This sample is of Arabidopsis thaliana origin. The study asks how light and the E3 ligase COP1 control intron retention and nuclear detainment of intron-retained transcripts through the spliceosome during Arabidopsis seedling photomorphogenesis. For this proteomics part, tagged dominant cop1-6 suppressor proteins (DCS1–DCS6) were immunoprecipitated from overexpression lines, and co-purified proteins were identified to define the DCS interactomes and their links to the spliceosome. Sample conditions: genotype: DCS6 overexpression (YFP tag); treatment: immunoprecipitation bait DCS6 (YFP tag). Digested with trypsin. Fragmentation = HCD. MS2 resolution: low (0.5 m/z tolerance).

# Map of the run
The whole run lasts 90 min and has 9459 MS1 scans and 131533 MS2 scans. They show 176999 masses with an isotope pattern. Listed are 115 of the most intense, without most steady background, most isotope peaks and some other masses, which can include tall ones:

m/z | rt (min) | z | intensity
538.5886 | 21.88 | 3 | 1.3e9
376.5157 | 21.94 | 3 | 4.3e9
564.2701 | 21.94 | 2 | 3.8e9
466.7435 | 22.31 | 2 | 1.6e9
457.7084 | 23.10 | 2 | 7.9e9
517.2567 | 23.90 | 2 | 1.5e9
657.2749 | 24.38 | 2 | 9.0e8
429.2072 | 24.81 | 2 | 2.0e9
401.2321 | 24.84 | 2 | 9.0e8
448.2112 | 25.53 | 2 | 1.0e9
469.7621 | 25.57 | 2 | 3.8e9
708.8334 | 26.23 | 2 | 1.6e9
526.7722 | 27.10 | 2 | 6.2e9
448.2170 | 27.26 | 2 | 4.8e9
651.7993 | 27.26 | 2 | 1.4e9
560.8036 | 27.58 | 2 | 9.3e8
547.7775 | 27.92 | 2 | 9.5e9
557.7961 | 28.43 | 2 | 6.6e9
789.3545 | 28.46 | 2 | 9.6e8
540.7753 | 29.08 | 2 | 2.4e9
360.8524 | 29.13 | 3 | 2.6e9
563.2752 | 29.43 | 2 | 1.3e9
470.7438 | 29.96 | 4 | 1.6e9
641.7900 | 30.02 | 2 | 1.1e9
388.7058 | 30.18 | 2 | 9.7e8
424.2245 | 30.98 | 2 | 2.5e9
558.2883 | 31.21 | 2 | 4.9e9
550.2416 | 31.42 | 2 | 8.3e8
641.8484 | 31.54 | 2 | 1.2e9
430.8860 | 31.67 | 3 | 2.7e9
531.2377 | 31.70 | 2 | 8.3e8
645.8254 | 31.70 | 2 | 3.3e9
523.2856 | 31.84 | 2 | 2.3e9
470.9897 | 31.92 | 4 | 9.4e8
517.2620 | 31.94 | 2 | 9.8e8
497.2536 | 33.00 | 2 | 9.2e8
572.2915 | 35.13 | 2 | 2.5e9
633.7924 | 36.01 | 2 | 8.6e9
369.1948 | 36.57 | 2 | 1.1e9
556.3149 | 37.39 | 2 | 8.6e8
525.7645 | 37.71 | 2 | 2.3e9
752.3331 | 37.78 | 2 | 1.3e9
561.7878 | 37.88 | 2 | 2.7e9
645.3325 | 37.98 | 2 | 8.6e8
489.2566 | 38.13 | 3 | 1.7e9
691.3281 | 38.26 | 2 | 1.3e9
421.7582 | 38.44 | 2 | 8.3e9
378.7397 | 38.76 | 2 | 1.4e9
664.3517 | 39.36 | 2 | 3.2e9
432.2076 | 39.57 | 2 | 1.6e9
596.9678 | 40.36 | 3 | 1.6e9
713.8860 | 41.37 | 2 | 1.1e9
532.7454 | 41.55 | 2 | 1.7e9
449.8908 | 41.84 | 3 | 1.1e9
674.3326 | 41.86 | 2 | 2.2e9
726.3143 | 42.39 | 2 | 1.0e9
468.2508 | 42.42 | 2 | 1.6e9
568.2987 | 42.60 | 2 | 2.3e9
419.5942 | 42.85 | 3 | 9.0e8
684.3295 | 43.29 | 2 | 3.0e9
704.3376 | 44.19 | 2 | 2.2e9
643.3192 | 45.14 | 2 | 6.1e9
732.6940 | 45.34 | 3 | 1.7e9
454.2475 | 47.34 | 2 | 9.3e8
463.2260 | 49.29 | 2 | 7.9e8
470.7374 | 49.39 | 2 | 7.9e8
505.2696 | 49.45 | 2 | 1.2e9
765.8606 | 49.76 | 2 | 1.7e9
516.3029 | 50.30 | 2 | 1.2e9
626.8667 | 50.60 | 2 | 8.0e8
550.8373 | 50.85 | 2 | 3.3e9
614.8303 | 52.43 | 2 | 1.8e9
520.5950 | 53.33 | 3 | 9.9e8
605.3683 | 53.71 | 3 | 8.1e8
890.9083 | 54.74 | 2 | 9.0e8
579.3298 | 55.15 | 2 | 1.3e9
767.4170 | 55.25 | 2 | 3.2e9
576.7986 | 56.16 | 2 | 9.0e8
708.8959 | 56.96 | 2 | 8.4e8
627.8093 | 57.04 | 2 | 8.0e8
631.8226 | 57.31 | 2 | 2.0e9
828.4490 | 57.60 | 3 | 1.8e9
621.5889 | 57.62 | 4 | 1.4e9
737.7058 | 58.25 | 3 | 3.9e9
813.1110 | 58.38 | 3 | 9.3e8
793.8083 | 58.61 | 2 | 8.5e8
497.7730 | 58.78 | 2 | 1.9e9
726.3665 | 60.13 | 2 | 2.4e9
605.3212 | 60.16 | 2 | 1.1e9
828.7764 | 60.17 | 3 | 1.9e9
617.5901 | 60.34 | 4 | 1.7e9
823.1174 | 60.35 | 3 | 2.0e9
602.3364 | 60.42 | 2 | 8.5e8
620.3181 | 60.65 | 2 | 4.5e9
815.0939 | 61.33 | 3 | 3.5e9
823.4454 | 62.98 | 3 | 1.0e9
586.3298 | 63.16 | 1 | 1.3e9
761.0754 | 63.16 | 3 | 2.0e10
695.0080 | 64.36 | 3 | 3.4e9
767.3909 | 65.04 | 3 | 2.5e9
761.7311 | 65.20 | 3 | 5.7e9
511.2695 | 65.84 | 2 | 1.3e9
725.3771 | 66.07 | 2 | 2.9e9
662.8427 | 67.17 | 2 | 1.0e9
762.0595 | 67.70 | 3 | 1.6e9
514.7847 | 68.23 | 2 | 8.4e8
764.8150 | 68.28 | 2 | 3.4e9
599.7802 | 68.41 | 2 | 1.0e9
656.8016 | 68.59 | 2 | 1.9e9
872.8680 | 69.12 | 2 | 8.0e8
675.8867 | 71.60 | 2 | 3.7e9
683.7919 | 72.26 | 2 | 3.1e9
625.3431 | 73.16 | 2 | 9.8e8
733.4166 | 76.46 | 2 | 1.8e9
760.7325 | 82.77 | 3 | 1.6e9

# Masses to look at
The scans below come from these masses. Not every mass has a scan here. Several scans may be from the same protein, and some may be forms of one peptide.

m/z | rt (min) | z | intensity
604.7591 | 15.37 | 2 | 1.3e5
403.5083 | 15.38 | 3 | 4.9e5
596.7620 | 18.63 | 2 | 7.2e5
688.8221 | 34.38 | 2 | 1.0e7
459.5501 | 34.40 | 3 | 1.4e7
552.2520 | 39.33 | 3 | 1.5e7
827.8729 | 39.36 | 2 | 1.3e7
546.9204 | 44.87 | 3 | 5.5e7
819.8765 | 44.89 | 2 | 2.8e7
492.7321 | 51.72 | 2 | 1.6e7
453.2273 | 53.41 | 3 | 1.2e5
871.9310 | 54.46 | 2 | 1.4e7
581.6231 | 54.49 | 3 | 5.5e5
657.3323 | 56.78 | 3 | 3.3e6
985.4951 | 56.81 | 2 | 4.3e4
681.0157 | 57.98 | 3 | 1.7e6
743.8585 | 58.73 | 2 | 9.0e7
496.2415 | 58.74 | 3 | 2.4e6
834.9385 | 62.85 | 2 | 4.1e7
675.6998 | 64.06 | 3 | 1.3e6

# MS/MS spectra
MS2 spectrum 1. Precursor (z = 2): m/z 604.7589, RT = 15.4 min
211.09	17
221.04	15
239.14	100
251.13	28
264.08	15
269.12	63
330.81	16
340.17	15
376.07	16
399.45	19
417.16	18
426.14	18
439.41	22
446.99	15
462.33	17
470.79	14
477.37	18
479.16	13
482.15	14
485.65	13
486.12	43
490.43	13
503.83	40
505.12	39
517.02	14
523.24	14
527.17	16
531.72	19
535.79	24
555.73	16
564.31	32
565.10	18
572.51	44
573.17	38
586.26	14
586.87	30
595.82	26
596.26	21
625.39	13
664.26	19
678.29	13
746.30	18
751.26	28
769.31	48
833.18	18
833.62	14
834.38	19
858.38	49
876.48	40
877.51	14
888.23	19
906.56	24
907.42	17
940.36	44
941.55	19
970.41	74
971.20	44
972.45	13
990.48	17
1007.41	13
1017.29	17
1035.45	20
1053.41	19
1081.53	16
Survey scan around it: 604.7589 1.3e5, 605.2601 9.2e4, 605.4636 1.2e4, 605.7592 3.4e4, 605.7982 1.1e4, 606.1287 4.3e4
Peak labels: 269.12 is y2 +LH | 746.30 is y7 | 833.18 is y8 +S | 417.16 is y8++ | 970.41 is y9 +H | 486.12 is y9++ | 239.14 is b2 +HT | 376.07 is b3 +H | 678.29 is b7 | 940.36 is b9 +M[Oxidation]D | 1053.41 is b10 +L | 251.13 is y2-H2O | 221.04 is b2-H2O | 1035.45 is b10-H2O | 211.09 is a2 | 595.82 is prec-H2O++ | 941.55 is b9 iso1
Sequences that fit: {"HTHSGGTM[Oxidation]DLH": "very high, 99%"}
Protein: Coatomer subunit epsilon-1 (At1g30630, Q9SA78)

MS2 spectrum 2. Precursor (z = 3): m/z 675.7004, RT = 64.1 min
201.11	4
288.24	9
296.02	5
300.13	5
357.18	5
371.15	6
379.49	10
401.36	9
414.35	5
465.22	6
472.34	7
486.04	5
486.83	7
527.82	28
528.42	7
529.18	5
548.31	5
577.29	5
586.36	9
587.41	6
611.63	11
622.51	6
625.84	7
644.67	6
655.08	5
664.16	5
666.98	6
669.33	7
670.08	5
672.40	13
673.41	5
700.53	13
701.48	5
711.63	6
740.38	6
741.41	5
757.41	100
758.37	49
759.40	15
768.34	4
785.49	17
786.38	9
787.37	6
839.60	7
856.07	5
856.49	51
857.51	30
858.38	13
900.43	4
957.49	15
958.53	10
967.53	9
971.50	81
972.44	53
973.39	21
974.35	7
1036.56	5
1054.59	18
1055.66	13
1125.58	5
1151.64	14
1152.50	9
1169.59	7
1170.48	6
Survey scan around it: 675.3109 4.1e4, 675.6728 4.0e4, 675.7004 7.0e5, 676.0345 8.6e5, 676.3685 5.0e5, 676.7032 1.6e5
Peak labels: 288.24 is y2 +IR | 401.36 is y3 +I | 472.34 is y4 +A | 586.36 is y5 +N | 700.53 is y6 +N | 757.41 is y7 +G | 379.49 is y7++ | 957.49 is y9 +TV | 1054.59 is y10 +P | 527.82 is y10++ | 201.11 is b2 +SL | 357.18 is b3 +R | 672.40 is b5 +EW | 785.49 is b6 +L | 971.50 is b8 +AD | 740.38 is y7-NH3 | 1036.56 is y10-H2O | 625.84 is b11-H2O++ | 856.49 is y8 or b7 | 1151.64 is b10-H2O or y11-H2O | 673.41 is b5 iso1 | 701.48 is y6 iso1 | 758.37 is y7 iso1 | 786.38 is b6 iso1 | 958.53 is y9 iso1 | 972.44 is b8 iso1 | 1055.66 is y10 iso1
Sequences that fit: {"SLREWLADPTVGNNAIIR": "very high, 99%"}
Protein: Coatomer subunit epsilon-1 (At1g30630, Q9SA78)

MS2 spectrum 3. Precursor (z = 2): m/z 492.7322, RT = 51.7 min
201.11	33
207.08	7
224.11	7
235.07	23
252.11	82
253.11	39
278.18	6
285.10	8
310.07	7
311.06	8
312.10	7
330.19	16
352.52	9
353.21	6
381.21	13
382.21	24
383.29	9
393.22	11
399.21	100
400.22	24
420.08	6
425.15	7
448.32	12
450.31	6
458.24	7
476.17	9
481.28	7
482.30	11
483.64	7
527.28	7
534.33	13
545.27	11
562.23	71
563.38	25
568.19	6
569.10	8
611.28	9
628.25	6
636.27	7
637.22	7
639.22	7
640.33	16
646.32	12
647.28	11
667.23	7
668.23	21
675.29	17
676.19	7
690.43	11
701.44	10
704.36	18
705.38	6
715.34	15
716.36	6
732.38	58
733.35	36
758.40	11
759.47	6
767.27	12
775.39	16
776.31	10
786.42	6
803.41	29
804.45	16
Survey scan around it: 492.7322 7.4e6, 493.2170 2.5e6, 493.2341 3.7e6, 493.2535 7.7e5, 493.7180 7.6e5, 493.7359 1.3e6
Peak labels: 310.07 is y3 +GAY | 733.35 is y6 +FYL | 252.11 is b2 +NH | 399.21 is b3 +F | 562.23 is b4 +Y | 675.29 is b5 +L | 732.38 is b6 +G | 803.41 is b7 +A | 381.21 is b3-H2O | 382.21 is b3-NH3 | 545.27 is b4-NH3 | 786.42 is b7-NH3 | 224.11 is a2 | 704.36 is a6 | 775.39 is a7 | 235.07 is b2-NH3 or y2-H2O | 715.34 is b6-NH3 or y6-H2O | 383.29 is b3-NH3 iso1 | 400.22 is b3 iso1 | 563.38 is b4 iso1 | 676.19 is b5 iso1 | 804.45 is b7 iso1
Sequences that fit: {"NHFYLGAY": "very high, 99%"}
Protein: Coatomer subunit epsilon-1 (At1g30630, Q9SA78)

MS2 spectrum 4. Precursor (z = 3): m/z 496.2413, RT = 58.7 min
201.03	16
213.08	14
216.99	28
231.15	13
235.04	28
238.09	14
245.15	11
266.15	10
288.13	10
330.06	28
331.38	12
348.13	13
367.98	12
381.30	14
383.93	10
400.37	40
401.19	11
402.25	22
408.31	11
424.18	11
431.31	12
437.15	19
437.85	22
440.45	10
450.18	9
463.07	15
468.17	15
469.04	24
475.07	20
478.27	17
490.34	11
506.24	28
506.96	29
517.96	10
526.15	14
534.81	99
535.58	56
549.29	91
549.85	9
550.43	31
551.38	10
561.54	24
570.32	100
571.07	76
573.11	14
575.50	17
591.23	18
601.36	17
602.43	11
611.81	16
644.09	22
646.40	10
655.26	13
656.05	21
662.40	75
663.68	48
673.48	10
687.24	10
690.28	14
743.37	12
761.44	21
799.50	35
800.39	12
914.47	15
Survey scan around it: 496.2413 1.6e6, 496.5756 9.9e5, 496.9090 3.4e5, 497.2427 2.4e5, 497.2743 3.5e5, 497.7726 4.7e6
Peak labels: 288.13 is y2 +LR | 402.25 is y3 +N | 549.29 is y4 +F | 662.40 is y5 +L | 799.50 is y6 +H | 400.37 is y6++ | 914.47 is y7 +D | 506.24 is y8++ +P | 534.81 is y9++ +G | 570.32 is y10++ +A | 644.09 is y11++ +M[Oxidation] | 687.24 is y12++ +S | 201.03 is b2 +[Acetyl]-AS | 348.13 is b3 +M[Oxidation] | 573.11 is b6 +AGP | 800.39 is y6 iso1
Sequences that fit: {"[Acetyl]-ASM[Oxidation]AGPDHLFNLR": "very high, 99%"}
Protein: Coatomer subunit epsilon-1 (At1g30630, Q9SA78)

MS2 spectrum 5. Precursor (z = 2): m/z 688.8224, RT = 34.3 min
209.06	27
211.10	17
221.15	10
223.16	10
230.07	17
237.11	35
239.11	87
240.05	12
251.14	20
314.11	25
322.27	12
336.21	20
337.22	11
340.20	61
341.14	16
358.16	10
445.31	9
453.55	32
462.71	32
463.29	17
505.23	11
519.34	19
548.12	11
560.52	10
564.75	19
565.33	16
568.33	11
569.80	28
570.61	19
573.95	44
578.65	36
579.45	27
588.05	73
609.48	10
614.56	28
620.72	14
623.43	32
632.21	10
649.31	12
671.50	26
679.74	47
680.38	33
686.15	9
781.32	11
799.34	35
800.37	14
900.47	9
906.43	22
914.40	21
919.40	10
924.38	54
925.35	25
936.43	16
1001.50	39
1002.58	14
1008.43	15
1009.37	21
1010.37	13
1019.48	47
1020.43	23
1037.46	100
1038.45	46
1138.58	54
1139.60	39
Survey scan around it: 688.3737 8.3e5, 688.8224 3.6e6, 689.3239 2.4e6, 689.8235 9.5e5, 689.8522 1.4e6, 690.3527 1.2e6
Compared with scan 1, this peptide measures about 168.13 Da heavier. The peaks in common include that scan's b2. Shifted by that mass, divided by the ion's charge: scan 1's y7 to 914.40 (y9 here), y8 to 1001.50 (y10 here), y9 to 1138.58 (y11 here), y9++ to 569.80 (y11++ here).
Peak labels: 340.20 is y3 +HAL | 568.33 is y5 +DL | 800.37 is y7 +TM | 914.40 is y9 +GG | 1001.50 is y10 +S | 1138.58 is y11 +H | 569.80 is y11++ | 239.11 is b2 +HT | 463.29 is b4 +HS | 924.38 is b9 | 462.71 is b9++ | 1037.46 is b10 +L | 519.34 is b10++ | 623.43 is b12++ +HA | 322.27 is y3-H2O | 221.15 is b2-H2O | 358.16 is b3-H2O | 906.43 is b9-H2O | 1019.48 is b10-H2O | 211.10 is a2 | 781.32 is a8 | 679.74 is prec-H2O++ | 925.35 is b9 iso1 | 1002.58 is y10 iso1 | 1020.43 is b10-H2O iso1 | 1038.45 is b10 iso1 | 1139.60 is y11 iso1
Sequences that fit: {"HTHSGGTMDLHAL": "very high, 99%"}
Protein: Coatomer subunit epsilon-1 (At1g30630, Q9SA78)

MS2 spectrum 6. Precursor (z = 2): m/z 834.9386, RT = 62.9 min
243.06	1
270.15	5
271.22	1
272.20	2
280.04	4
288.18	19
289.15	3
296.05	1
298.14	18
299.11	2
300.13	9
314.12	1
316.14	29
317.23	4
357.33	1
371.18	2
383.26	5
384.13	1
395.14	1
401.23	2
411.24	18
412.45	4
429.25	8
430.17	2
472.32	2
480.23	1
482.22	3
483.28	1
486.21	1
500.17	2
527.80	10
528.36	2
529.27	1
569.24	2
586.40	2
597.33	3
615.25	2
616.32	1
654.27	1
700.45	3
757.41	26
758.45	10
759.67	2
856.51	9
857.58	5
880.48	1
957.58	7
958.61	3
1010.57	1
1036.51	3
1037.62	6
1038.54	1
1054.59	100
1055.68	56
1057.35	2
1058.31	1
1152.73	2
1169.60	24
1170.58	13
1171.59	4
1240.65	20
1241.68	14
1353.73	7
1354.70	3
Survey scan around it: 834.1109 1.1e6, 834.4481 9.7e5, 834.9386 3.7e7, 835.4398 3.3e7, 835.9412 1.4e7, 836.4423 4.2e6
Against scan 2, the neutral mass is about 356.22 Da lighter. Shared peaks include that scan's y2, y4, y5, y6, y7, y9, y10 and y10++. Moved by the same mass: that scan's b5 to 316.14 (b2 here), b6 to 429.25 (b3 here), b8 to 615.25 (b5 here).
Peak labels: 288.18 is y2 +IR | 472.32 is y4 +AI | 586.40 is y5 +N | 700.45 is y6 +N | 757.41 is y7 +G | 856.51 is y8 +V | 957.58 is y9 +T | 1054.59 is y10 +P | 527.80 is y10++ | 1169.60 is y11 +D | 1240.65 is y12 +A | 1353.73 is y13 +L | 316.14 is b2 +EW | 429.25 is b3 +L | 500.17 is b4 +A | 615.25 is b5 +D | 270.15 is y2-H2O | 383.26 is y3-H2O | 569.24 is y5-NH3 | 1036.51 is y10-H2O | 1037.62 is y10-NH3 | 298.14 is b2-H2O | 411.24 is b3-H2O | 482.22 is b4-H2O | 597.33 is b5-H2O | 384.13 is y3-H2O iso1 | 430.17 is b3 iso1 | 483.28 is b4-H2O iso1 | 758.45 is y7 iso1 | 857.58 is y8 iso1 | 958.61 is y9 iso1 | 1038.54 is y10-NH3 iso1 | 1055.68 is y10 iso1 | 1170.58 is y11 iso1 | 1241.68 is y12 iso1 | 1354.70 is y13 iso1
Sequences that fit: {"EWLADPTVGNNAIIR": "very high, 99%"}
Protein: Coatomer subunit epsilon-1 (At1g30630, Q9SA78)

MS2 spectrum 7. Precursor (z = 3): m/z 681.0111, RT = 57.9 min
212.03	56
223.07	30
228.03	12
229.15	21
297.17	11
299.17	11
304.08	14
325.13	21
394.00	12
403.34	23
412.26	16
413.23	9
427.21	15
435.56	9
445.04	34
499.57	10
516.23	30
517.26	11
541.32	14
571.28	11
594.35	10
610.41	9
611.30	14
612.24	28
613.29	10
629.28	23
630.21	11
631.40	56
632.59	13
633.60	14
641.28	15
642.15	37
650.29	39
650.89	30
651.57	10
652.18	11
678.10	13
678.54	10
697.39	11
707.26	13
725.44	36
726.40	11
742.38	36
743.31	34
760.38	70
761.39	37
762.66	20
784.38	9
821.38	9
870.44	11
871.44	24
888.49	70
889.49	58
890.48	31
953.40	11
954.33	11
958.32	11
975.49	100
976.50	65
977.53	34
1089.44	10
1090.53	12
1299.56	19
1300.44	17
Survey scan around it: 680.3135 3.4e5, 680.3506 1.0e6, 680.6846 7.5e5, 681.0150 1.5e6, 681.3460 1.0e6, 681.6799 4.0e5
Peak labels: 304.08 is y2 +ER | 403.34 is y3 +V | 516.23 is y4 +I | 631.40 is y5 +D | 760.38 is y6 +E | 888.49 is y7 +Q | 975.49 is y8 +S | 1299.56 is y11 +PNL | 650.29 is y11++ | 707.26 is y12++ +I | 299.17 is b3 +AIN | 629.28 is b6 +NSE | 742.38 is b7 +I | 953.40 is b9 +PN | 870.44 is y7-H2O | 871.44 is y7-NH3 | 611.30 is b6-H2O | 612.24 is b6-NH3 | 821.38 is b8-H2O | 641.28 is b12++ or y11-H2O++ | 517.26 is y4 iso1 | 613.29 is b6-NH3 iso1 | 630.21 is b6 iso1 | 632.59 is y5 iso1 | 761.39 is y6 iso1 | 976.50 is y8 iso1 | 1300.44 is y11 iso1
Sequences that fit: {"AINNSEIPNLSQEDIVER": "very high, 99%"}
Protein: Coatomer subunit epsilon-1 (At1g30630, Q9SA78)

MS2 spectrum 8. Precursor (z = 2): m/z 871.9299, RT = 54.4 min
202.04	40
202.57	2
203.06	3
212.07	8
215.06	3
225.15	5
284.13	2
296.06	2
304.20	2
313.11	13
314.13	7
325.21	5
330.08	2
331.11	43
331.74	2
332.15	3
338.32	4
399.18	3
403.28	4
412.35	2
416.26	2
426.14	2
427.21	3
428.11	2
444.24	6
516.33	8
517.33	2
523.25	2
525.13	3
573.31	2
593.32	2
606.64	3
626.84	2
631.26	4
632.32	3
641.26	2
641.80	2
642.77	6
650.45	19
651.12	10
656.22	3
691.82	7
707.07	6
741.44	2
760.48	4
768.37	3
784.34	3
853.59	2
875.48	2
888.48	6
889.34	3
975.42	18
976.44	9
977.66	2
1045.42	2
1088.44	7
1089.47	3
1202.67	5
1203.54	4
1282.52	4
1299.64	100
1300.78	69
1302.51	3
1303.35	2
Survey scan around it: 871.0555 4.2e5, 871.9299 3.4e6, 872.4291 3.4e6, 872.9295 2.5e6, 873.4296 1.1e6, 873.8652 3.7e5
Against scan 7, this peptide measures about 298.17 Da lighter. Recurring here: that scan's y4, y5, y6, y7, y8, y11, y11++ and y12++. Moved by the same mass: scan 7's b6 to 331.11 (b3 here), b7 to 444.24 (b4 here).
Peak labels: 304.20 is y2 +ER | 403.28 is y3 +V | 516.33 is y4 +I | 631.26 is y5 +D | 760.48 is y6 +E | 888.48 is y7 +Q | 975.42 is y8 +S | 1202.67 is y10 +NL | 1299.64 is y11 +P | 650.45 is y11++ | 707.07 is y12++ +I | 202.04 is b2 +NS | 331.11 is b3 +E | 444.24 is b4 +I | 768.37 is b7 +PNL | 313.11 is b3-H2O | 426.14 is b4-H2O | 427.21 is b4-NH3 | 523.25 is b5-H2O | 416.26 is a4 | 517.33 is y4 iso1 | 889.34 is y7 iso1 | 976.44 is y8 iso1 | 1203.54 is y10 iso1 | 1300.78 is y11 iso1
Sequences that fit: {"NSEIPNLSQEDIVER": "very high, 99%"}
Protein: Coatomer subunit epsilon-1 (At1g30630, Q9SA78)

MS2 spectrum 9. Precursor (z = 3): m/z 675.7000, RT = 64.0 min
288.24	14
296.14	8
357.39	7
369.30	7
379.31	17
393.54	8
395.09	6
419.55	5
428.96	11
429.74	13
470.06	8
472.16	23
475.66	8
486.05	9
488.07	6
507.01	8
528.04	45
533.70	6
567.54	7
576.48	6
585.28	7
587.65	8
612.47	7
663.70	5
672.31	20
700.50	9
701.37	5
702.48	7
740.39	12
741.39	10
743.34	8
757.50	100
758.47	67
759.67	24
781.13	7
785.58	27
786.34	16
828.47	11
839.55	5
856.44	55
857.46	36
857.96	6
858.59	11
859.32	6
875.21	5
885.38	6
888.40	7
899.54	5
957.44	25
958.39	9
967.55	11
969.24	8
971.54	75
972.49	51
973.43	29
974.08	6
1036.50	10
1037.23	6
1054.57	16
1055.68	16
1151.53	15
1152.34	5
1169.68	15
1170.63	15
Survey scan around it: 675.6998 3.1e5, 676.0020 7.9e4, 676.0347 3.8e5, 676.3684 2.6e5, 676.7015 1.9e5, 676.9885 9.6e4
Same precursor as scan 2 and at about the same time. Recurring here: that scan's y2, y4, y6, y7, y7++, y9, y10 and y10++.
Peak labels: 288.24 is y2 +IR | 472.16 is y4 +AI | 700.50 is y6 +NN | 757.50 is y7 +G | 379.31 is y7++ | 957.44 is y9 +TV | 1054.57 is y10 +P | 528.04 is y10++ | 357.39 is b3 +SLR | 672.31 is b5 +EW | 785.58 is b6 +L | 393.54 is b6++ | 971.54 is b8 +AD | 740.39 is y7-NH3 | 828.47 is a7 | 428.96 is b7++ or y8++ | 856.44 is y8 or b7 | 1151.53 is b10-H2O or y11-H2O | 1169.68 is y11 or b10 | 701.37 is y6 iso1 | 958.39 is y9 iso1 | 972.49 is b8 iso1
Sequences that fit: {"SLREWLADPTVGNNAIIR": "very high, 99%"}
Protein: Coatomer subunit epsilon-1 (At1g30630, Q9SA78)

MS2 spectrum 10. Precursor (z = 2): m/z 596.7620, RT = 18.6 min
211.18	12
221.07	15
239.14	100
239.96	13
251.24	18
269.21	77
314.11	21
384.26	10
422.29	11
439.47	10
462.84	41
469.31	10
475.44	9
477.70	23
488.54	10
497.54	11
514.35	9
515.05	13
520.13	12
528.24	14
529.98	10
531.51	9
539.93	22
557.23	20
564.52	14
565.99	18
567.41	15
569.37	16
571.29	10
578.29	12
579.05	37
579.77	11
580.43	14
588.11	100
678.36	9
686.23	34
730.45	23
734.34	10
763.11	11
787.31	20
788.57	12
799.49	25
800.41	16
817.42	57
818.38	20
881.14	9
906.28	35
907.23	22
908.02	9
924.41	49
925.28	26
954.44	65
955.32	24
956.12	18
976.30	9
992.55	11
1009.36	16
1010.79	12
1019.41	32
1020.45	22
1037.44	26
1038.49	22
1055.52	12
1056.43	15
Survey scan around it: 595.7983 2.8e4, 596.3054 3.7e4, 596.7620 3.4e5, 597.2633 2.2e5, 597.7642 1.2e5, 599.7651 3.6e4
Relative to scan 1, the neutral mass is about 15.99 Da lighter. Recurring here: scan 1's b2, b7 and y2. Shifted by that mass: scan 1's b9 to 924.41, b10 to 1037.44, y7 to 730.45, y8 to 817.42, y9 to 954.44.
Peak labels: 269.21 is y2 +LH | 384.26 is y3 +D | 730.45 is y7 | 817.42 is y8 +S | 954.44 is y9 +H | 477.70 is y9++ | 1055.52 is y10 +T | 528.24 is y10++ | 239.14 is b2 +HT | 678.36 is b7 | 924.41 is b9 +MD | 462.84 is b9++ | 1037.44 is b10 +L | 221.07 is b2-H2O | 1019.41 is b10-H2O | 211.18 is a2 | 588.11 is prec-H2O++ | 818.38 is y8 iso1 | 925.28 is b9 iso1 | 955.32 is y9 iso1 | 1020.45 is b10-H2O iso1
Sequences that fit: {"HTHSGGTMDLH": "very high, 99%"}
Protein: Coatomer subunit epsilon-1 (At1g30630, Q9SA78)

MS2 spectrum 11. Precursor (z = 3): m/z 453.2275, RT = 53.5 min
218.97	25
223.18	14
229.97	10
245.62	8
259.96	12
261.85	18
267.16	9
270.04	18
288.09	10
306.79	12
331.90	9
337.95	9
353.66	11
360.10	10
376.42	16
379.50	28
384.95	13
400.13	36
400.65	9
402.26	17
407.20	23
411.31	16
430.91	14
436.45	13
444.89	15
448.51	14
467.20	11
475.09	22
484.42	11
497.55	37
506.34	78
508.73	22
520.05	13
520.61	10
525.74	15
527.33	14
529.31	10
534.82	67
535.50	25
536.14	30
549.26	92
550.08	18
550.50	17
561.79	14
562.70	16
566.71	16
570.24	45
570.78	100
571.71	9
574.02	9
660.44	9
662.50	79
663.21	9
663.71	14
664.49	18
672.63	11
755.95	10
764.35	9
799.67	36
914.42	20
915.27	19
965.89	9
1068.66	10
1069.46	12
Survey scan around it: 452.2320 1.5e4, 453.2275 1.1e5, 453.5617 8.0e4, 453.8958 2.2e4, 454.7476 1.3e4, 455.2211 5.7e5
Compared with scan 4, this peptide measures about 129.04 Da lighter. Shared peaks include scan 4's y4, y5, y6, y6++, y7, y8++, y9++ and y10++. Moved by the same mass: that scan's b3 to 218.97 (b2 here).
Peak labels: 288.09 is y2 +LR | 402.26 is y3 +N | 549.26 is y4 +F | 662.50 is y5 +L | 799.67 is y6 +H | 400.13 is y6++ | 914.42 is y7 +D | 506.34 is y8++ +P | 1068.66 is y9 +G | 534.82 is y9++ | 570.78 is y10++ +A | 218.97 is b2 +SM | 536.14 is b10++ | 550.08 is y4 iso1
Sequences that fit: {"SMAGPDHLFNLR": "very high, 99%"}
Protein: Coatomer subunit epsilon-1 (At1g30630, Q9SA78)

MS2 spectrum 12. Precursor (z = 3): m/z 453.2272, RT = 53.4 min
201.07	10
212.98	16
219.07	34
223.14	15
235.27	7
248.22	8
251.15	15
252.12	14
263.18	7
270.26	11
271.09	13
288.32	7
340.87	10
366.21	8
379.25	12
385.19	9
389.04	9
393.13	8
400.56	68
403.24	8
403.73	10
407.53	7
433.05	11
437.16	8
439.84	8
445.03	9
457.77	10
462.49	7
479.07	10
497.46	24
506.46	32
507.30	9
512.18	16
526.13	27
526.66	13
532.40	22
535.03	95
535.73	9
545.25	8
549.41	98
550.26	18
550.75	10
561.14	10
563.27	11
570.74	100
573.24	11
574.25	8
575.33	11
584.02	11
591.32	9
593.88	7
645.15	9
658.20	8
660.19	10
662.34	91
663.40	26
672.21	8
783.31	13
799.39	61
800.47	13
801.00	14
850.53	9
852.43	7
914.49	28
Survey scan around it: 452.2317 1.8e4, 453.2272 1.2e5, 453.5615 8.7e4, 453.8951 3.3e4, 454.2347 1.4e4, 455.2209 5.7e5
The same precursor as scan 11 and at about the same time. Shared peaks include scan 11's y4, y5, y6, y6++, y7, y8++, y9++ and y10++.
Peak labels: 288.32 is y2 +LR | 549.41 is y4 +FN | 662.34 is y5 +L | 799.39 is y6 +H | 400.56 is y6++ | 914.49 is y7 +D | 457.77 is y7++ | 506.46 is y8++ +P | 535.03 is y9++ +G | 570.74 is y10++ +A | 219.07 is b2 +SM | 479.07 is b9++ | 535.73 is b10++ +N | 270.26 is y2-H2O | 385.19 is y3-NH3 | 201.07 is b2-H2O | 271.09 is y2-NH3 or b6-H2O++ | 550.26 is y4 iso1 | 663.40 is y5 iso1 | 800.47 is y6 iso1
Sequences that fit: {"SMAGPDHLFNLR": "very high, 99%"}
Protein: Coatomer subunit epsilon-1 (At1g30630, Q9SA78)

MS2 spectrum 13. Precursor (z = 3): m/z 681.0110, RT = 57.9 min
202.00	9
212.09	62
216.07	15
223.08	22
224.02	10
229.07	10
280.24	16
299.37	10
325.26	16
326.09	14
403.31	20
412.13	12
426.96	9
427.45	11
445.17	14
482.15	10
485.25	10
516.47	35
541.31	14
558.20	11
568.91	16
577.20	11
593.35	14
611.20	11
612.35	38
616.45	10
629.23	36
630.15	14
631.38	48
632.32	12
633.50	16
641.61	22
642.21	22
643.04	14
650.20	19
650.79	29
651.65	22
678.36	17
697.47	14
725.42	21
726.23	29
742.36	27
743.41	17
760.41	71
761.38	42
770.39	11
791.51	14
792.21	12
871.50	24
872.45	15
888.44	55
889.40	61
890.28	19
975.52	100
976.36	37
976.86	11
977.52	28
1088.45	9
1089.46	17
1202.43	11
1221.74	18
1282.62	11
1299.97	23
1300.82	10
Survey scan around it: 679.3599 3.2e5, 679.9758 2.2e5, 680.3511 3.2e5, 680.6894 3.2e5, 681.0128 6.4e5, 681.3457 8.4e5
Same precursor as scan 7 and at about the same time. Shared peaks include that scan's b6, b7, y3, y4, y5, y6, y7 and y8.
Peak labels: 403.31 is y3 +VER | 516.47 is y4 +I | 631.38 is y5 +D | 760.41 is y6 +E | 888.44 is y7 +Q | 975.52 is y8 +S | 1088.45 is y9 +L | 629.23 is b6 | 742.36 is b7 +I | 1282.62 is y11-NH3 | 612.35 is b6-NH3 | 725.42 is b7-NH3 | 641.61 is b12++ or y11-H2O++ | 630.15 is b6 iso1 | 632.32 is y5 iso1 | 761.38 is y6 iso1 | 976.36 is y8 iso1
Sequences that fit: {"AINNSEIPNLSQEDIVER": "very high, 99%"}
Protein: Coatomer subunit epsilon-1 (At1g30630, Q9SA78)

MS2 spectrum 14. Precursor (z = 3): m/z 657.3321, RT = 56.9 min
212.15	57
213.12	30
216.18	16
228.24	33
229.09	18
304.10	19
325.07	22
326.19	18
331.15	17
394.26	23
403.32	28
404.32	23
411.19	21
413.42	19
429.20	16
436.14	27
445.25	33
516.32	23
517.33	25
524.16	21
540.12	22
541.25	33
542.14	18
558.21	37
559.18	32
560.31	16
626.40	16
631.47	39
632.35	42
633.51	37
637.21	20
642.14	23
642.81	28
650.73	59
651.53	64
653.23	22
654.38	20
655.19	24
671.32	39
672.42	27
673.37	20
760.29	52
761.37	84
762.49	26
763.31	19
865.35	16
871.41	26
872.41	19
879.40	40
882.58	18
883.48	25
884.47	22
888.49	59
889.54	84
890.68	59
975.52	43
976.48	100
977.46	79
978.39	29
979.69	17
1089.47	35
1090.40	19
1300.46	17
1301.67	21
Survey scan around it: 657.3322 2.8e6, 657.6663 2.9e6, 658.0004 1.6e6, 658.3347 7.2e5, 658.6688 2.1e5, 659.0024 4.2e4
Relative to scan 13, this peptide measures about 71.04 Da lighter. Recurring here: scan 13's y3, y4, y5, y6, y7 and y8. Moved by the same mass: that scan's b6 to 558.21 (b5 here), b7 to 671.32 (b6 here).
Peak labels: 304.10 is y2 +ER | 403.32 is y3 +V | 516.32 is y4 +I | 631.47 is y5 +D | 760.29 is y6 +E | 888.49 is y7 +Q | 975.52 is y8 +S | 650.73 is y11++ +PNL | 228.24 is b2 +IN | 429.20 is b4 +NS | 558.21 is b5 +E | 671.32 is b6 +I | 882.58 is b8 +PN | 871.41 is y7-NH3 | 411.19 is b4-H2O | 889.54 is b16-H2O++ | 651.53 is prec-H2O+++
Sequences that fit: {"INNSEIPNLSQEDIVER": "very high, 99%"}
Protein: Coatomer subunit epsilon-1 (At1g30630, Q9SA78)

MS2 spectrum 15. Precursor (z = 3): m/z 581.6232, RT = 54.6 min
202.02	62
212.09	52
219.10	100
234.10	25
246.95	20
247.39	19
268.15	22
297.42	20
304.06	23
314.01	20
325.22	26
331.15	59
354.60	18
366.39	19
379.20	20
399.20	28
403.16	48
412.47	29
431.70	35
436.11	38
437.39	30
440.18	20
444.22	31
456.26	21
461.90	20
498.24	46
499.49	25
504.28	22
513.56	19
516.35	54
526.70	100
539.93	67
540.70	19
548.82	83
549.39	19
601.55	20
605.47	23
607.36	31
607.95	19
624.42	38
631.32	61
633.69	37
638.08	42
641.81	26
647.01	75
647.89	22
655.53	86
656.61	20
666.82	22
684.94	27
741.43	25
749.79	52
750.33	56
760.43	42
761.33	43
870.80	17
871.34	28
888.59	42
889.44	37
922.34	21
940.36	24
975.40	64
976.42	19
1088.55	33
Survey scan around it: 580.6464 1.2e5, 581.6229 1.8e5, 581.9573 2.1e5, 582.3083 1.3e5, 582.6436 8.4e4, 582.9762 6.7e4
Same neutral mass as scan 8, at another charge and at about the same time. The peaks in common include that scan's b4, y2, y3, y4, y5, y6, y7 and y8.
Peak labels: 304.06 is y2 +ER | 403.16 is y3 +V | 516.35 is y4 +I | 631.32 is y5 +D | 760.43 is y6 +E | 888.59 is y7 +Q | 975.40 is y8 +S | 1088.55 is y9 +L | 202.02 is b2 +NS | 331.15 is b3 +E | 444.22 is b4 +I | 605.47 is b11-H2O++ | 976.42 is y8 iso1
Sequences that fit: {"NSEIPNLSQEDIVER": "very high, 99%"}
Protein: Coatomer subunit epsilon-1 (At1g30630, Q9SA78)

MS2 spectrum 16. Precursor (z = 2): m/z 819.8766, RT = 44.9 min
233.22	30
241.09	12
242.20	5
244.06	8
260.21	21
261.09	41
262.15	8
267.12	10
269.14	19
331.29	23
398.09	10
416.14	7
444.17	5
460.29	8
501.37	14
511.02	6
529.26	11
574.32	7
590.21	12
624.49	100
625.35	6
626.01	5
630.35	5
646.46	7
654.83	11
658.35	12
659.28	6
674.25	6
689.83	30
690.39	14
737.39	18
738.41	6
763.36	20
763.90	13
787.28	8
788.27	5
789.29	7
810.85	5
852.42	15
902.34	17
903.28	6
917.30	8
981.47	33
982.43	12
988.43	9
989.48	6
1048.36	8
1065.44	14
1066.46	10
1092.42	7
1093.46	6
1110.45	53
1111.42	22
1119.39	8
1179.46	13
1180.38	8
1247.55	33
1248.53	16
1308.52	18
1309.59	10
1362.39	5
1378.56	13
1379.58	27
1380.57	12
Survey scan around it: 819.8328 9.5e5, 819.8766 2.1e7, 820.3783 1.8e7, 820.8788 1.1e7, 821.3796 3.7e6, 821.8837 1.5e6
Peak labels: 260.21 is y2 +LK | 331.29 is y3 +A | 460.29 is y4 +E | 574.32 is y5 +N | 737.39 is y6 +Y | 852.42 is y7 +D | 981.47 is y8 +E | 1110.45 is y9 +E | 1247.55 is y10 +H | 624.49 is y10++ | 1378.56 is y11 +M | 689.83 is y11++ | 763.36 is y12++ +F | 261.09 is b2 +IF | 529.26 is b4 +MH | 658.35 is b5 +E | 787.28 is b6 +E | 902.34 is b7 +D | 1065.44 is b8 +Y | 1179.46 is b9 +N | 590.21 is b9++ | 1308.52 is b10 +E | 654.83 is b10++ | 1379.58 is b11 +A | 1092.42 is y9-H2O | 1362.39 is b11-NH3 | 233.22 is a2 | 630.35 is a5 | 810.85 is prec-H2O++ | 659.28 is b5 iso1 | 738.41 is y6 iso1 | 788.27 is b6 iso1 | 903.28 is b7 iso1 | 982.43 is y8 iso1 | 1066.46 is b8 iso1 | 1111.42 is y9 iso1 | 1180.38 is b9 iso1 | 1248.53 is y10 iso1 | 1309.59 is b10 iso1 | 1380.57 is b11 iso1
Sequences that fit: {"IFMHEEDYNEALK": "very high, 99%"}
Protein: Coatomer subunit epsilon-1 (At1g30630, Q9SA78)

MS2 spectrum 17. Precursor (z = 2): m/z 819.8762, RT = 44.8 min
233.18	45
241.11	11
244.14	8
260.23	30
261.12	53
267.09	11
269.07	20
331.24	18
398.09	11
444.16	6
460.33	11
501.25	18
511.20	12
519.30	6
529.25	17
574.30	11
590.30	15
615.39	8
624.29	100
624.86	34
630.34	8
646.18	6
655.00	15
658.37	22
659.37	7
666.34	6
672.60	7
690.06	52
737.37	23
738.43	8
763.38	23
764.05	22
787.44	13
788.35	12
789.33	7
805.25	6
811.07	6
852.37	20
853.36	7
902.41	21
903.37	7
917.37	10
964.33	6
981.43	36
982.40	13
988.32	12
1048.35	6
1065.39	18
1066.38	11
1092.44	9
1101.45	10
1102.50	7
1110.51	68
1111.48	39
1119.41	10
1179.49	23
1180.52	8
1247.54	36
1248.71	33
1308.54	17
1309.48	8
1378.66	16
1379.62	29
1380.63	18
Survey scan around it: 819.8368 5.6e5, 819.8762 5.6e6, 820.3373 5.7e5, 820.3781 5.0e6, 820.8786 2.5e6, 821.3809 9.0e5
The same precursor as scan 16 and at about the same time. Shared peaks include that scan's y7, y8, y9, y10, y10++, y11, y11++ and y12++.
Peak labels: 260.23 is y2 +LK | 331.24 is y3 +A | 460.33 is y4 +E | 574.30 is y5 +N | 737.37 is y6 +Y | 852.37 is y7 +D | 981.43 is y8 +E | 1110.51 is y9 +E | 1247.54 is y10 +H | 624.29 is y10++ | 1378.66 is y11 +M | 690.06 is y11++ | 763.38 is y12++ +F | 261.12 is b2 +IF | 529.25 is b4 +MH | 658.37 is b5 +E | 787.44 is b6 +E | 902.41 is b7 +D | 1065.39 is b8 +Y | 1179.49 is b9 +N | 590.30 is b9++ | 1308.54 is b10 +E | 655.00 is b10++ | 1379.62 is b11 +A | 964.33 is y8-NH3 | 1092.44 is y9-H2O | 615.39 is y10-H2O++ | 244.14 is b2-NH3 | 511.20 is b4-H2O | 233.18 is a2 | 501.25 is a4 | 630.34 is a5 | 811.07 is prec-H2O++ | 659.37 is b5 iso1 | 738.43 is y6 iso1 | 853.36 is y7 iso1 | 903.37 is b7 iso1 | 982.40 is y8 iso1 | 1066.38 is b8 iso1 | 1111.48 is y9 iso1 | 1180.52 is b9 iso1 | 1248.71 is y10 iso1 | 1309.48 is b10 iso1 | 1380.63 is b11 iso1
Sequences that fit: {"IFMHEEDYNEALK": "very high, 99%"}
Protein: Coatomer subunit epsilon-1 (At1g30630, Q9SA78)

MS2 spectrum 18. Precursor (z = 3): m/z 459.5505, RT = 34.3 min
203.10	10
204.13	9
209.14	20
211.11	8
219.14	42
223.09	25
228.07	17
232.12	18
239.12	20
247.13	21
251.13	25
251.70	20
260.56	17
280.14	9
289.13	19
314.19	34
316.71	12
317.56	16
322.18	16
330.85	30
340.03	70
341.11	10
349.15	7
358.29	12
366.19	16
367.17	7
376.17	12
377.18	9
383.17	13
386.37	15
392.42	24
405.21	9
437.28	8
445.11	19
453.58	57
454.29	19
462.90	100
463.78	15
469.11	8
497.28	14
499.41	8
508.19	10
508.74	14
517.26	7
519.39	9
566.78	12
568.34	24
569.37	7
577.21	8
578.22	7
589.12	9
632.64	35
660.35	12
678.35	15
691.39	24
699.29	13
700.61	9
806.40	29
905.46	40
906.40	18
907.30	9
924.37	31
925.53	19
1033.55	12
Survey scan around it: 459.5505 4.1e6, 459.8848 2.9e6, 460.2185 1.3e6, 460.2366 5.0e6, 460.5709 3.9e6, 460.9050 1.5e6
Same neutral mass as scan 5, at another charge and at about the same time. The peaks in common include that scan's b2, b9, b9++, b10++ and y5.
Peak labels: 203.10 is y2 +AL | 568.34 is y5 +DLH | 699.29 is y6 +M | 239.12 is b2 +HT | 376.17 is b3 +H | 232.12 is b4++ +S | 260.56 is b5++ +G | 577.21 is b6 +G | 289.13 is b6++ | 678.35 is b7 +T | 405.21 is b8++ +M | 924.37 is b9 +D | 462.90 is b9++ | 519.39 is b10++ +L | 322.18 is y3-H2O | 445.11 is b4-H2O | 280.14 is b6-H2O++ | 330.85 is b7-H2O++ | 211.11 is a2 | 340.03 is y3 or b7++ | 569.37 is y5 iso1 | 925.53 is b9 iso1
Sequences that fit: {"HTHSGGTMDLHAL": "very high, 99%"}
Protein: Coatomer subunit epsilon-1 (At1g30630, Q9SA78)

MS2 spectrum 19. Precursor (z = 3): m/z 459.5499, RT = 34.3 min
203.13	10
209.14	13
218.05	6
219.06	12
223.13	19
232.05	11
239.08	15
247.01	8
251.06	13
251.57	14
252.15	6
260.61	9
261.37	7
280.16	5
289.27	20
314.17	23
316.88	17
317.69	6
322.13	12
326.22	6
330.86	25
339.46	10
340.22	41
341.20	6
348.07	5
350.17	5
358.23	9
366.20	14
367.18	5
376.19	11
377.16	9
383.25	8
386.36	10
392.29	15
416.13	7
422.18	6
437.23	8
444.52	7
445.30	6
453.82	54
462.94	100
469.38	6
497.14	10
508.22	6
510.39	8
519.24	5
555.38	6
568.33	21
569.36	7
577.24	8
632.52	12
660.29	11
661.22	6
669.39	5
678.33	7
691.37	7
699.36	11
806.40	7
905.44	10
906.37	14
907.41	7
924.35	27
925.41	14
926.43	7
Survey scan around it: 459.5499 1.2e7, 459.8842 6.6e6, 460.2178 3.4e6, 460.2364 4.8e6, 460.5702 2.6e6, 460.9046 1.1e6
Same precursor as scan 18 and at about the same time. Shared peaks include that scan's b6++, b7, b9, b9++, b10++, y2, y5 and y6.
Peak labels: 203.13 is y2 +AL | 340.22 is y3 +H | 568.33 is y5 +DL | 699.36 is y6 +M | 350.17 is y6++ | 239.08 is b2 +HT | 376.19 is b3 +H | 232.05 is b4++ +S | 260.61 is b5++ +G | 577.24 is b6 +G | 289.27 is b6++ | 678.33 is b7 +T | 924.35 is b9 +MD | 462.94 is b9++ | 519.24 is b10++ +L | 358.23 is b3-H2O | 280.16 is b6-H2O++ | 660.29 is b7-H2O | 330.86 is b7-H2O++ | 906.37 is b9-H2O | 510.39 is b10-H2O++ | 569.36 is y5 iso1 | 907.41 is b9-H2O iso1 | 925.41 is b9 iso1
Sequences that fit: {"HTHSGGTMDLHAL": "very high, 99%"}
Protein: Coatomer subunit epsilon-1 (At1g30630, Q9SA78)

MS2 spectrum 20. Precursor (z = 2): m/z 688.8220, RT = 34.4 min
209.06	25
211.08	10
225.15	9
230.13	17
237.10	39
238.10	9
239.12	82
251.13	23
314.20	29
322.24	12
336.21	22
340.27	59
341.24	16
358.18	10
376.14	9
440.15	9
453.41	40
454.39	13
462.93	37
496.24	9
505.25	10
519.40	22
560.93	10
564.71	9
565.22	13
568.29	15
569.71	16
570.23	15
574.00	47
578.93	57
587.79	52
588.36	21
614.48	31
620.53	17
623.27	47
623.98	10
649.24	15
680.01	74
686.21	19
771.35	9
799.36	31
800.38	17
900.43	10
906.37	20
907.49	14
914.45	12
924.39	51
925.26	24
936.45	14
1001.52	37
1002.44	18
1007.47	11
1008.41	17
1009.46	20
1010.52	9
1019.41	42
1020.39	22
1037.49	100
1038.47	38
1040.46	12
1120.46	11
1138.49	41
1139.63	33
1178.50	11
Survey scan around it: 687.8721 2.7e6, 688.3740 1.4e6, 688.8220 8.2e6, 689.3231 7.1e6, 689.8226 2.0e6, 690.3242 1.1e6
The same neutral mass as scan 18, in a different charge state and at about the same time. Shared peaks include scan 18's b2, b3, b9, b9++, b10++ and y5.
Peak labels: 340.27 is y3 +HAL | 453.41 is y4 +L | 568.29 is y5 +D | 800.38 is y7 +TM | 914.45 is y9 +GG | 1001.52 is y10 +S | 1138.49 is y11 +H | 620.53 is y12++ +T | 239.12 is b2 +HT | 376.14 is b3 +H | 924.39 is b9 | 462.93 is b9++ | 1037.49 is b10 +L | 519.40 is b10++ | 587.79 is b11++ +H | 623.27 is b12++ +A | 322.24 is y3-H2O | 358.18 is b3-H2O | 906.37 is b9-H2O | 211.08 is a2 | 1009.46 is a10 | 680.01 is prec-H2O++ | 454.39 is y4 iso1 | 907.49 is b9-H2O iso1 | 925.26 is b9 iso1 | 1002.44 is y10 iso1 | 1038.47 is b10 iso1 | 1139.63 is y11 iso1
Sequences that fit: {"HTHSGGTMDLHAL": "very high, 99%"}
Protein: Coatomer subunit epsilon-1 (At1g30630, Q9SA78)

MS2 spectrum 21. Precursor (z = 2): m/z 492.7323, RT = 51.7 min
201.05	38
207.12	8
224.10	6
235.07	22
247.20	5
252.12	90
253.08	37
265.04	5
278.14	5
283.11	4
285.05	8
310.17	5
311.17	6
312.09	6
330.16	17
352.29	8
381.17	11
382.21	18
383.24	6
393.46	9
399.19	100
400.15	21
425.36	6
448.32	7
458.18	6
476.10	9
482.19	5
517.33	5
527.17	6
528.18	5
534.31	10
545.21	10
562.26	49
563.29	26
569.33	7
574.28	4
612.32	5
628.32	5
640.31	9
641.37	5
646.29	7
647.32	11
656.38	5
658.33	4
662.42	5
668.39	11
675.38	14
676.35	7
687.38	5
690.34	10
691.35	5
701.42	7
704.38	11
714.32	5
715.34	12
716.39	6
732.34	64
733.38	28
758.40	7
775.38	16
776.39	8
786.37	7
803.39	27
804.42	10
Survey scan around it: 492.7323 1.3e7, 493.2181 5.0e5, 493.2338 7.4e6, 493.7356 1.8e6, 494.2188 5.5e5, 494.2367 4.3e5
The same precursor as scan 3 and at about the same time. Recurring here: scan 3's b2, b3, b4, b5, b6, b7, y3 and y6.
Peak labels: 310.17 is y3 +GAY | 733.38 is y6 +FYL | 252.12 is b2 +NH | 399.19 is b3 +F | 562.26 is b4 +Y | 675.38 is b5 +L | 732.34 is b6 +G | 803.39 is b7 +A | 381.17 is b3-H2O | 382.21 is b3-NH3 | 545.21 is b4-NH3 | 658.33 is b5-NH3 | 714.32 is b6-H2O | 715.34 is b6-NH3 | 786.37 is b7-NH3 | 224.10 is a2 | 647.32 is a5 | 704.38 is a6 | 775.38 is a7 | 235.07 is b2-NH3 or y2-H2O | 383.24 is b3-NH3 iso1 | 400.15 is b3 iso1 | 676.35 is b5 iso1 | 716.39 is b6-NH3 iso1 | 804.42 is b7 iso1
Sequences that fit: {"NHFYLGAY": "very high, 99%"}
Protein: Coatomer subunit epsilon-1 (At1g30630, Q9SA78)

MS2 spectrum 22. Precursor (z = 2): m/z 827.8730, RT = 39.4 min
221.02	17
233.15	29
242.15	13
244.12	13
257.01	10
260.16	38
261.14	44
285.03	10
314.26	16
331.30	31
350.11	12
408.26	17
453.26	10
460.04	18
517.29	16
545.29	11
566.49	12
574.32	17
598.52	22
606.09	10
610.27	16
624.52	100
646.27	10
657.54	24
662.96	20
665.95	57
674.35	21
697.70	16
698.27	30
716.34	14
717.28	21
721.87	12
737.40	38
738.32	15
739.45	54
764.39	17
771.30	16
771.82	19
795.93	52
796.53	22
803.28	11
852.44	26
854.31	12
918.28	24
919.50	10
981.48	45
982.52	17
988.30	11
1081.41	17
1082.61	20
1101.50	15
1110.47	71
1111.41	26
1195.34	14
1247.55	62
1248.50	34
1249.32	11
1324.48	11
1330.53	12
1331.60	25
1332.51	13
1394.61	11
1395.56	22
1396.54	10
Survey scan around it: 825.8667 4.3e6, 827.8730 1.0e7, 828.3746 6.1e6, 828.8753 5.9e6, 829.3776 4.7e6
Relative to scan 16, the neutral mass is about 15.99 Da heavier. Recurring here: that scan's y3, y5, y6, y7, y8, y9, y10 and y10++. Shifted by that mass: that scan's b4 to 545.29, b5 to 674.35, b6 to 803.28, b7 to 918.28, b8 to 1081.41.
Peak labels: 260.16 is y2 +LK | 331.30 is y3 +A | 574.32 is y5 +NE | 737.40 is y6 +Y | 852.44 is y7 +D | 981.48 is y8 +E | 1110.47 is y9 +E | 1247.55 is y10 +H | 624.52 is y10++ | 1394.61 is y11 +M[Oxidation] | 771.30 is y12++ +F | 261.14 is b2 +IF | 408.26 is b3 +M[Oxidation] | 545.29 is b4 +H | 674.35 is b5 +E | 803.28 is b6 +E | 918.28 is b7 +D | 1081.41 is b8 +Y | 1195.34 is b9 +N | 1324.48 is b10 +E | 662.96 is b10++ | 1395.56 is b11 +A | 242.15 is y2-H2O | 314.26 is y3-NH3 | 233.15 is a2 | 517.29 is a4 | 646.27 is a5 | 698.27 is y11++ or b11++ | 738.32 is y6 iso1 | 982.52 is y8 iso1 | 1111.41 is y9 iso1 | 1248.50 is y10 iso1 | 1396.54 is b11 iso1
Sequences that fit: {"IFM[Oxidation]HEEDYNEALK": "very high, 99%"}
Protein: Coatomer subunit epsilon-1 (At1g30630, Q9SA78)

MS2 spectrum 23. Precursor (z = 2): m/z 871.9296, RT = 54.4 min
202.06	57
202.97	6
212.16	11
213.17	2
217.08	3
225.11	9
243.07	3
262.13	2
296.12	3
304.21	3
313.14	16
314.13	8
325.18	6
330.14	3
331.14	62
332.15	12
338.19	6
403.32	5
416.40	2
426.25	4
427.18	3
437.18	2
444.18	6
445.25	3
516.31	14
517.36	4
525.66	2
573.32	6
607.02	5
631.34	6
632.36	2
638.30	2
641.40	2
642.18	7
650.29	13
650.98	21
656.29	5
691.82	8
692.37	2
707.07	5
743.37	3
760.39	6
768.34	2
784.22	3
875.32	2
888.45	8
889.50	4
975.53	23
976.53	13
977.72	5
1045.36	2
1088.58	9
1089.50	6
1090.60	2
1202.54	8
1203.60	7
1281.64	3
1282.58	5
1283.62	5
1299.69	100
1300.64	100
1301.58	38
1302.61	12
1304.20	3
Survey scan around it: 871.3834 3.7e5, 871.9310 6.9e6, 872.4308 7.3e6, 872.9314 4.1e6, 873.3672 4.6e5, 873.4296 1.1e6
Same precursor as scan 8 and at about the same time. Recurring here: scan 8's y5, y6, y7, y8, y10, y11, y11++ and y12++.
Peak labels: 304.21 is y2 +ER | 403.32 is y3 +V | 516.31 is y4 +I | 631.34 is y5 +D | 760.39 is y6 +E | 888.45 is y7 +Q | 975.53 is y8 +S | 1088.58 is y9 +L | 1202.54 is y10 +N | 1299.69 is y11 +P | 650.29 is y11++ | 707.07 is y12++ +I | 202.06 is b2 +NS | 331.14 is b3 +E | 444.18 is b4 +I | 768.34 is b7 +PNL | 743.37 is y6-NH3 | 1281.64 is y11-H2O | 1282.58 is y11-NH3 | 313.14 is b3-H2O | 426.25 is b4-H2O | 638.30 is b6-NH3 | 517.36 is y4 iso1 | 632.36 is y5 iso1 | 889.50 is y7 iso1 | 976.53 is y8 iso1 | 1089.50 is y9 iso1 | 1203.60 is y10 iso1 | 1283.62 is y11-NH3 iso1 | 1300.64 is y11 iso1
Sequences that fit: {"NSEIPNLSQEDIVER": "very high, 99%"}
Protein: Coatomer subunit epsilon-1 (At1g30630, Q9SA78)

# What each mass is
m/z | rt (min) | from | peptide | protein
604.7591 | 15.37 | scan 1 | HTHSGGTM[Oxidation]DLH | At1g30630
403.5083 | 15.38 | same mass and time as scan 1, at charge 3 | HTHSGGTM[Oxidation]DLH | At1g30630
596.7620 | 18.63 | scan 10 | HTHSGGTMDLH | At1g30630
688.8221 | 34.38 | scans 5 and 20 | HTHSGGTMDLHAL | At1g30630
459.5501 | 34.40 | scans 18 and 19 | HTHSGGTMDLHAL | At1g30630
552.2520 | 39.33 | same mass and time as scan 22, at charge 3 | IFM[Oxidation]HEEDYNEALK | At1g30630
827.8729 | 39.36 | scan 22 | IFM[Oxidation]HEEDYNEALK | At1g30630
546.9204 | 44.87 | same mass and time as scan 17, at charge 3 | IFMHEEDYNEALK | At1g30630
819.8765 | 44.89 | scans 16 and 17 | IFMHEEDYNEALK | At1g30630
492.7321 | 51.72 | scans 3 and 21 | NHFYLGAY | At1g30630
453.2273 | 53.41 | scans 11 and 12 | SMAGPDHLFNLR | At1g30630
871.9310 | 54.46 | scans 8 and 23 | NSEIPNLSQEDIVER | At1g30630
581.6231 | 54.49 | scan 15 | NSEIPNLSQEDIVER | At1g30630
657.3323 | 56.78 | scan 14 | INNSEIPNLSQEDIVER | At1g30630
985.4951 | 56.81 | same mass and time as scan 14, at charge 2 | INNSEIPNLSQEDIVER | At1g30630
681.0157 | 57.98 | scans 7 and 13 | AINNSEIPNLSQEDIVER | At1g30630
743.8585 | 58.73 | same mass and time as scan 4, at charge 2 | [Acetyl]-ASM[Oxidation]AGPDHLFNLR | At1g30630
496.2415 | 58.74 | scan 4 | [Acetyl]-ASM[Oxidation]AGPDHLFNLR | At1g30630
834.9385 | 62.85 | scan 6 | EWLADPTVGNNAIIR | At1g30630
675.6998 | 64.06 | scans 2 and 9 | SLREWLADPTVGNNAIIR | At1g30630

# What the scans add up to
- Scans 1, 2, 3, 4, 5, 6, 7, 8, 9, 10, 11, 12, 13, 14, 15, 16, 17, 18, 19, 20, 21, 22 and 23: 11 peptides of Coatomer subunit epsilon-1 (At1g30630, Q9SA78). These scans cover residues 2-22, 25-42, 93-110 and 116-141 of its 292 residues.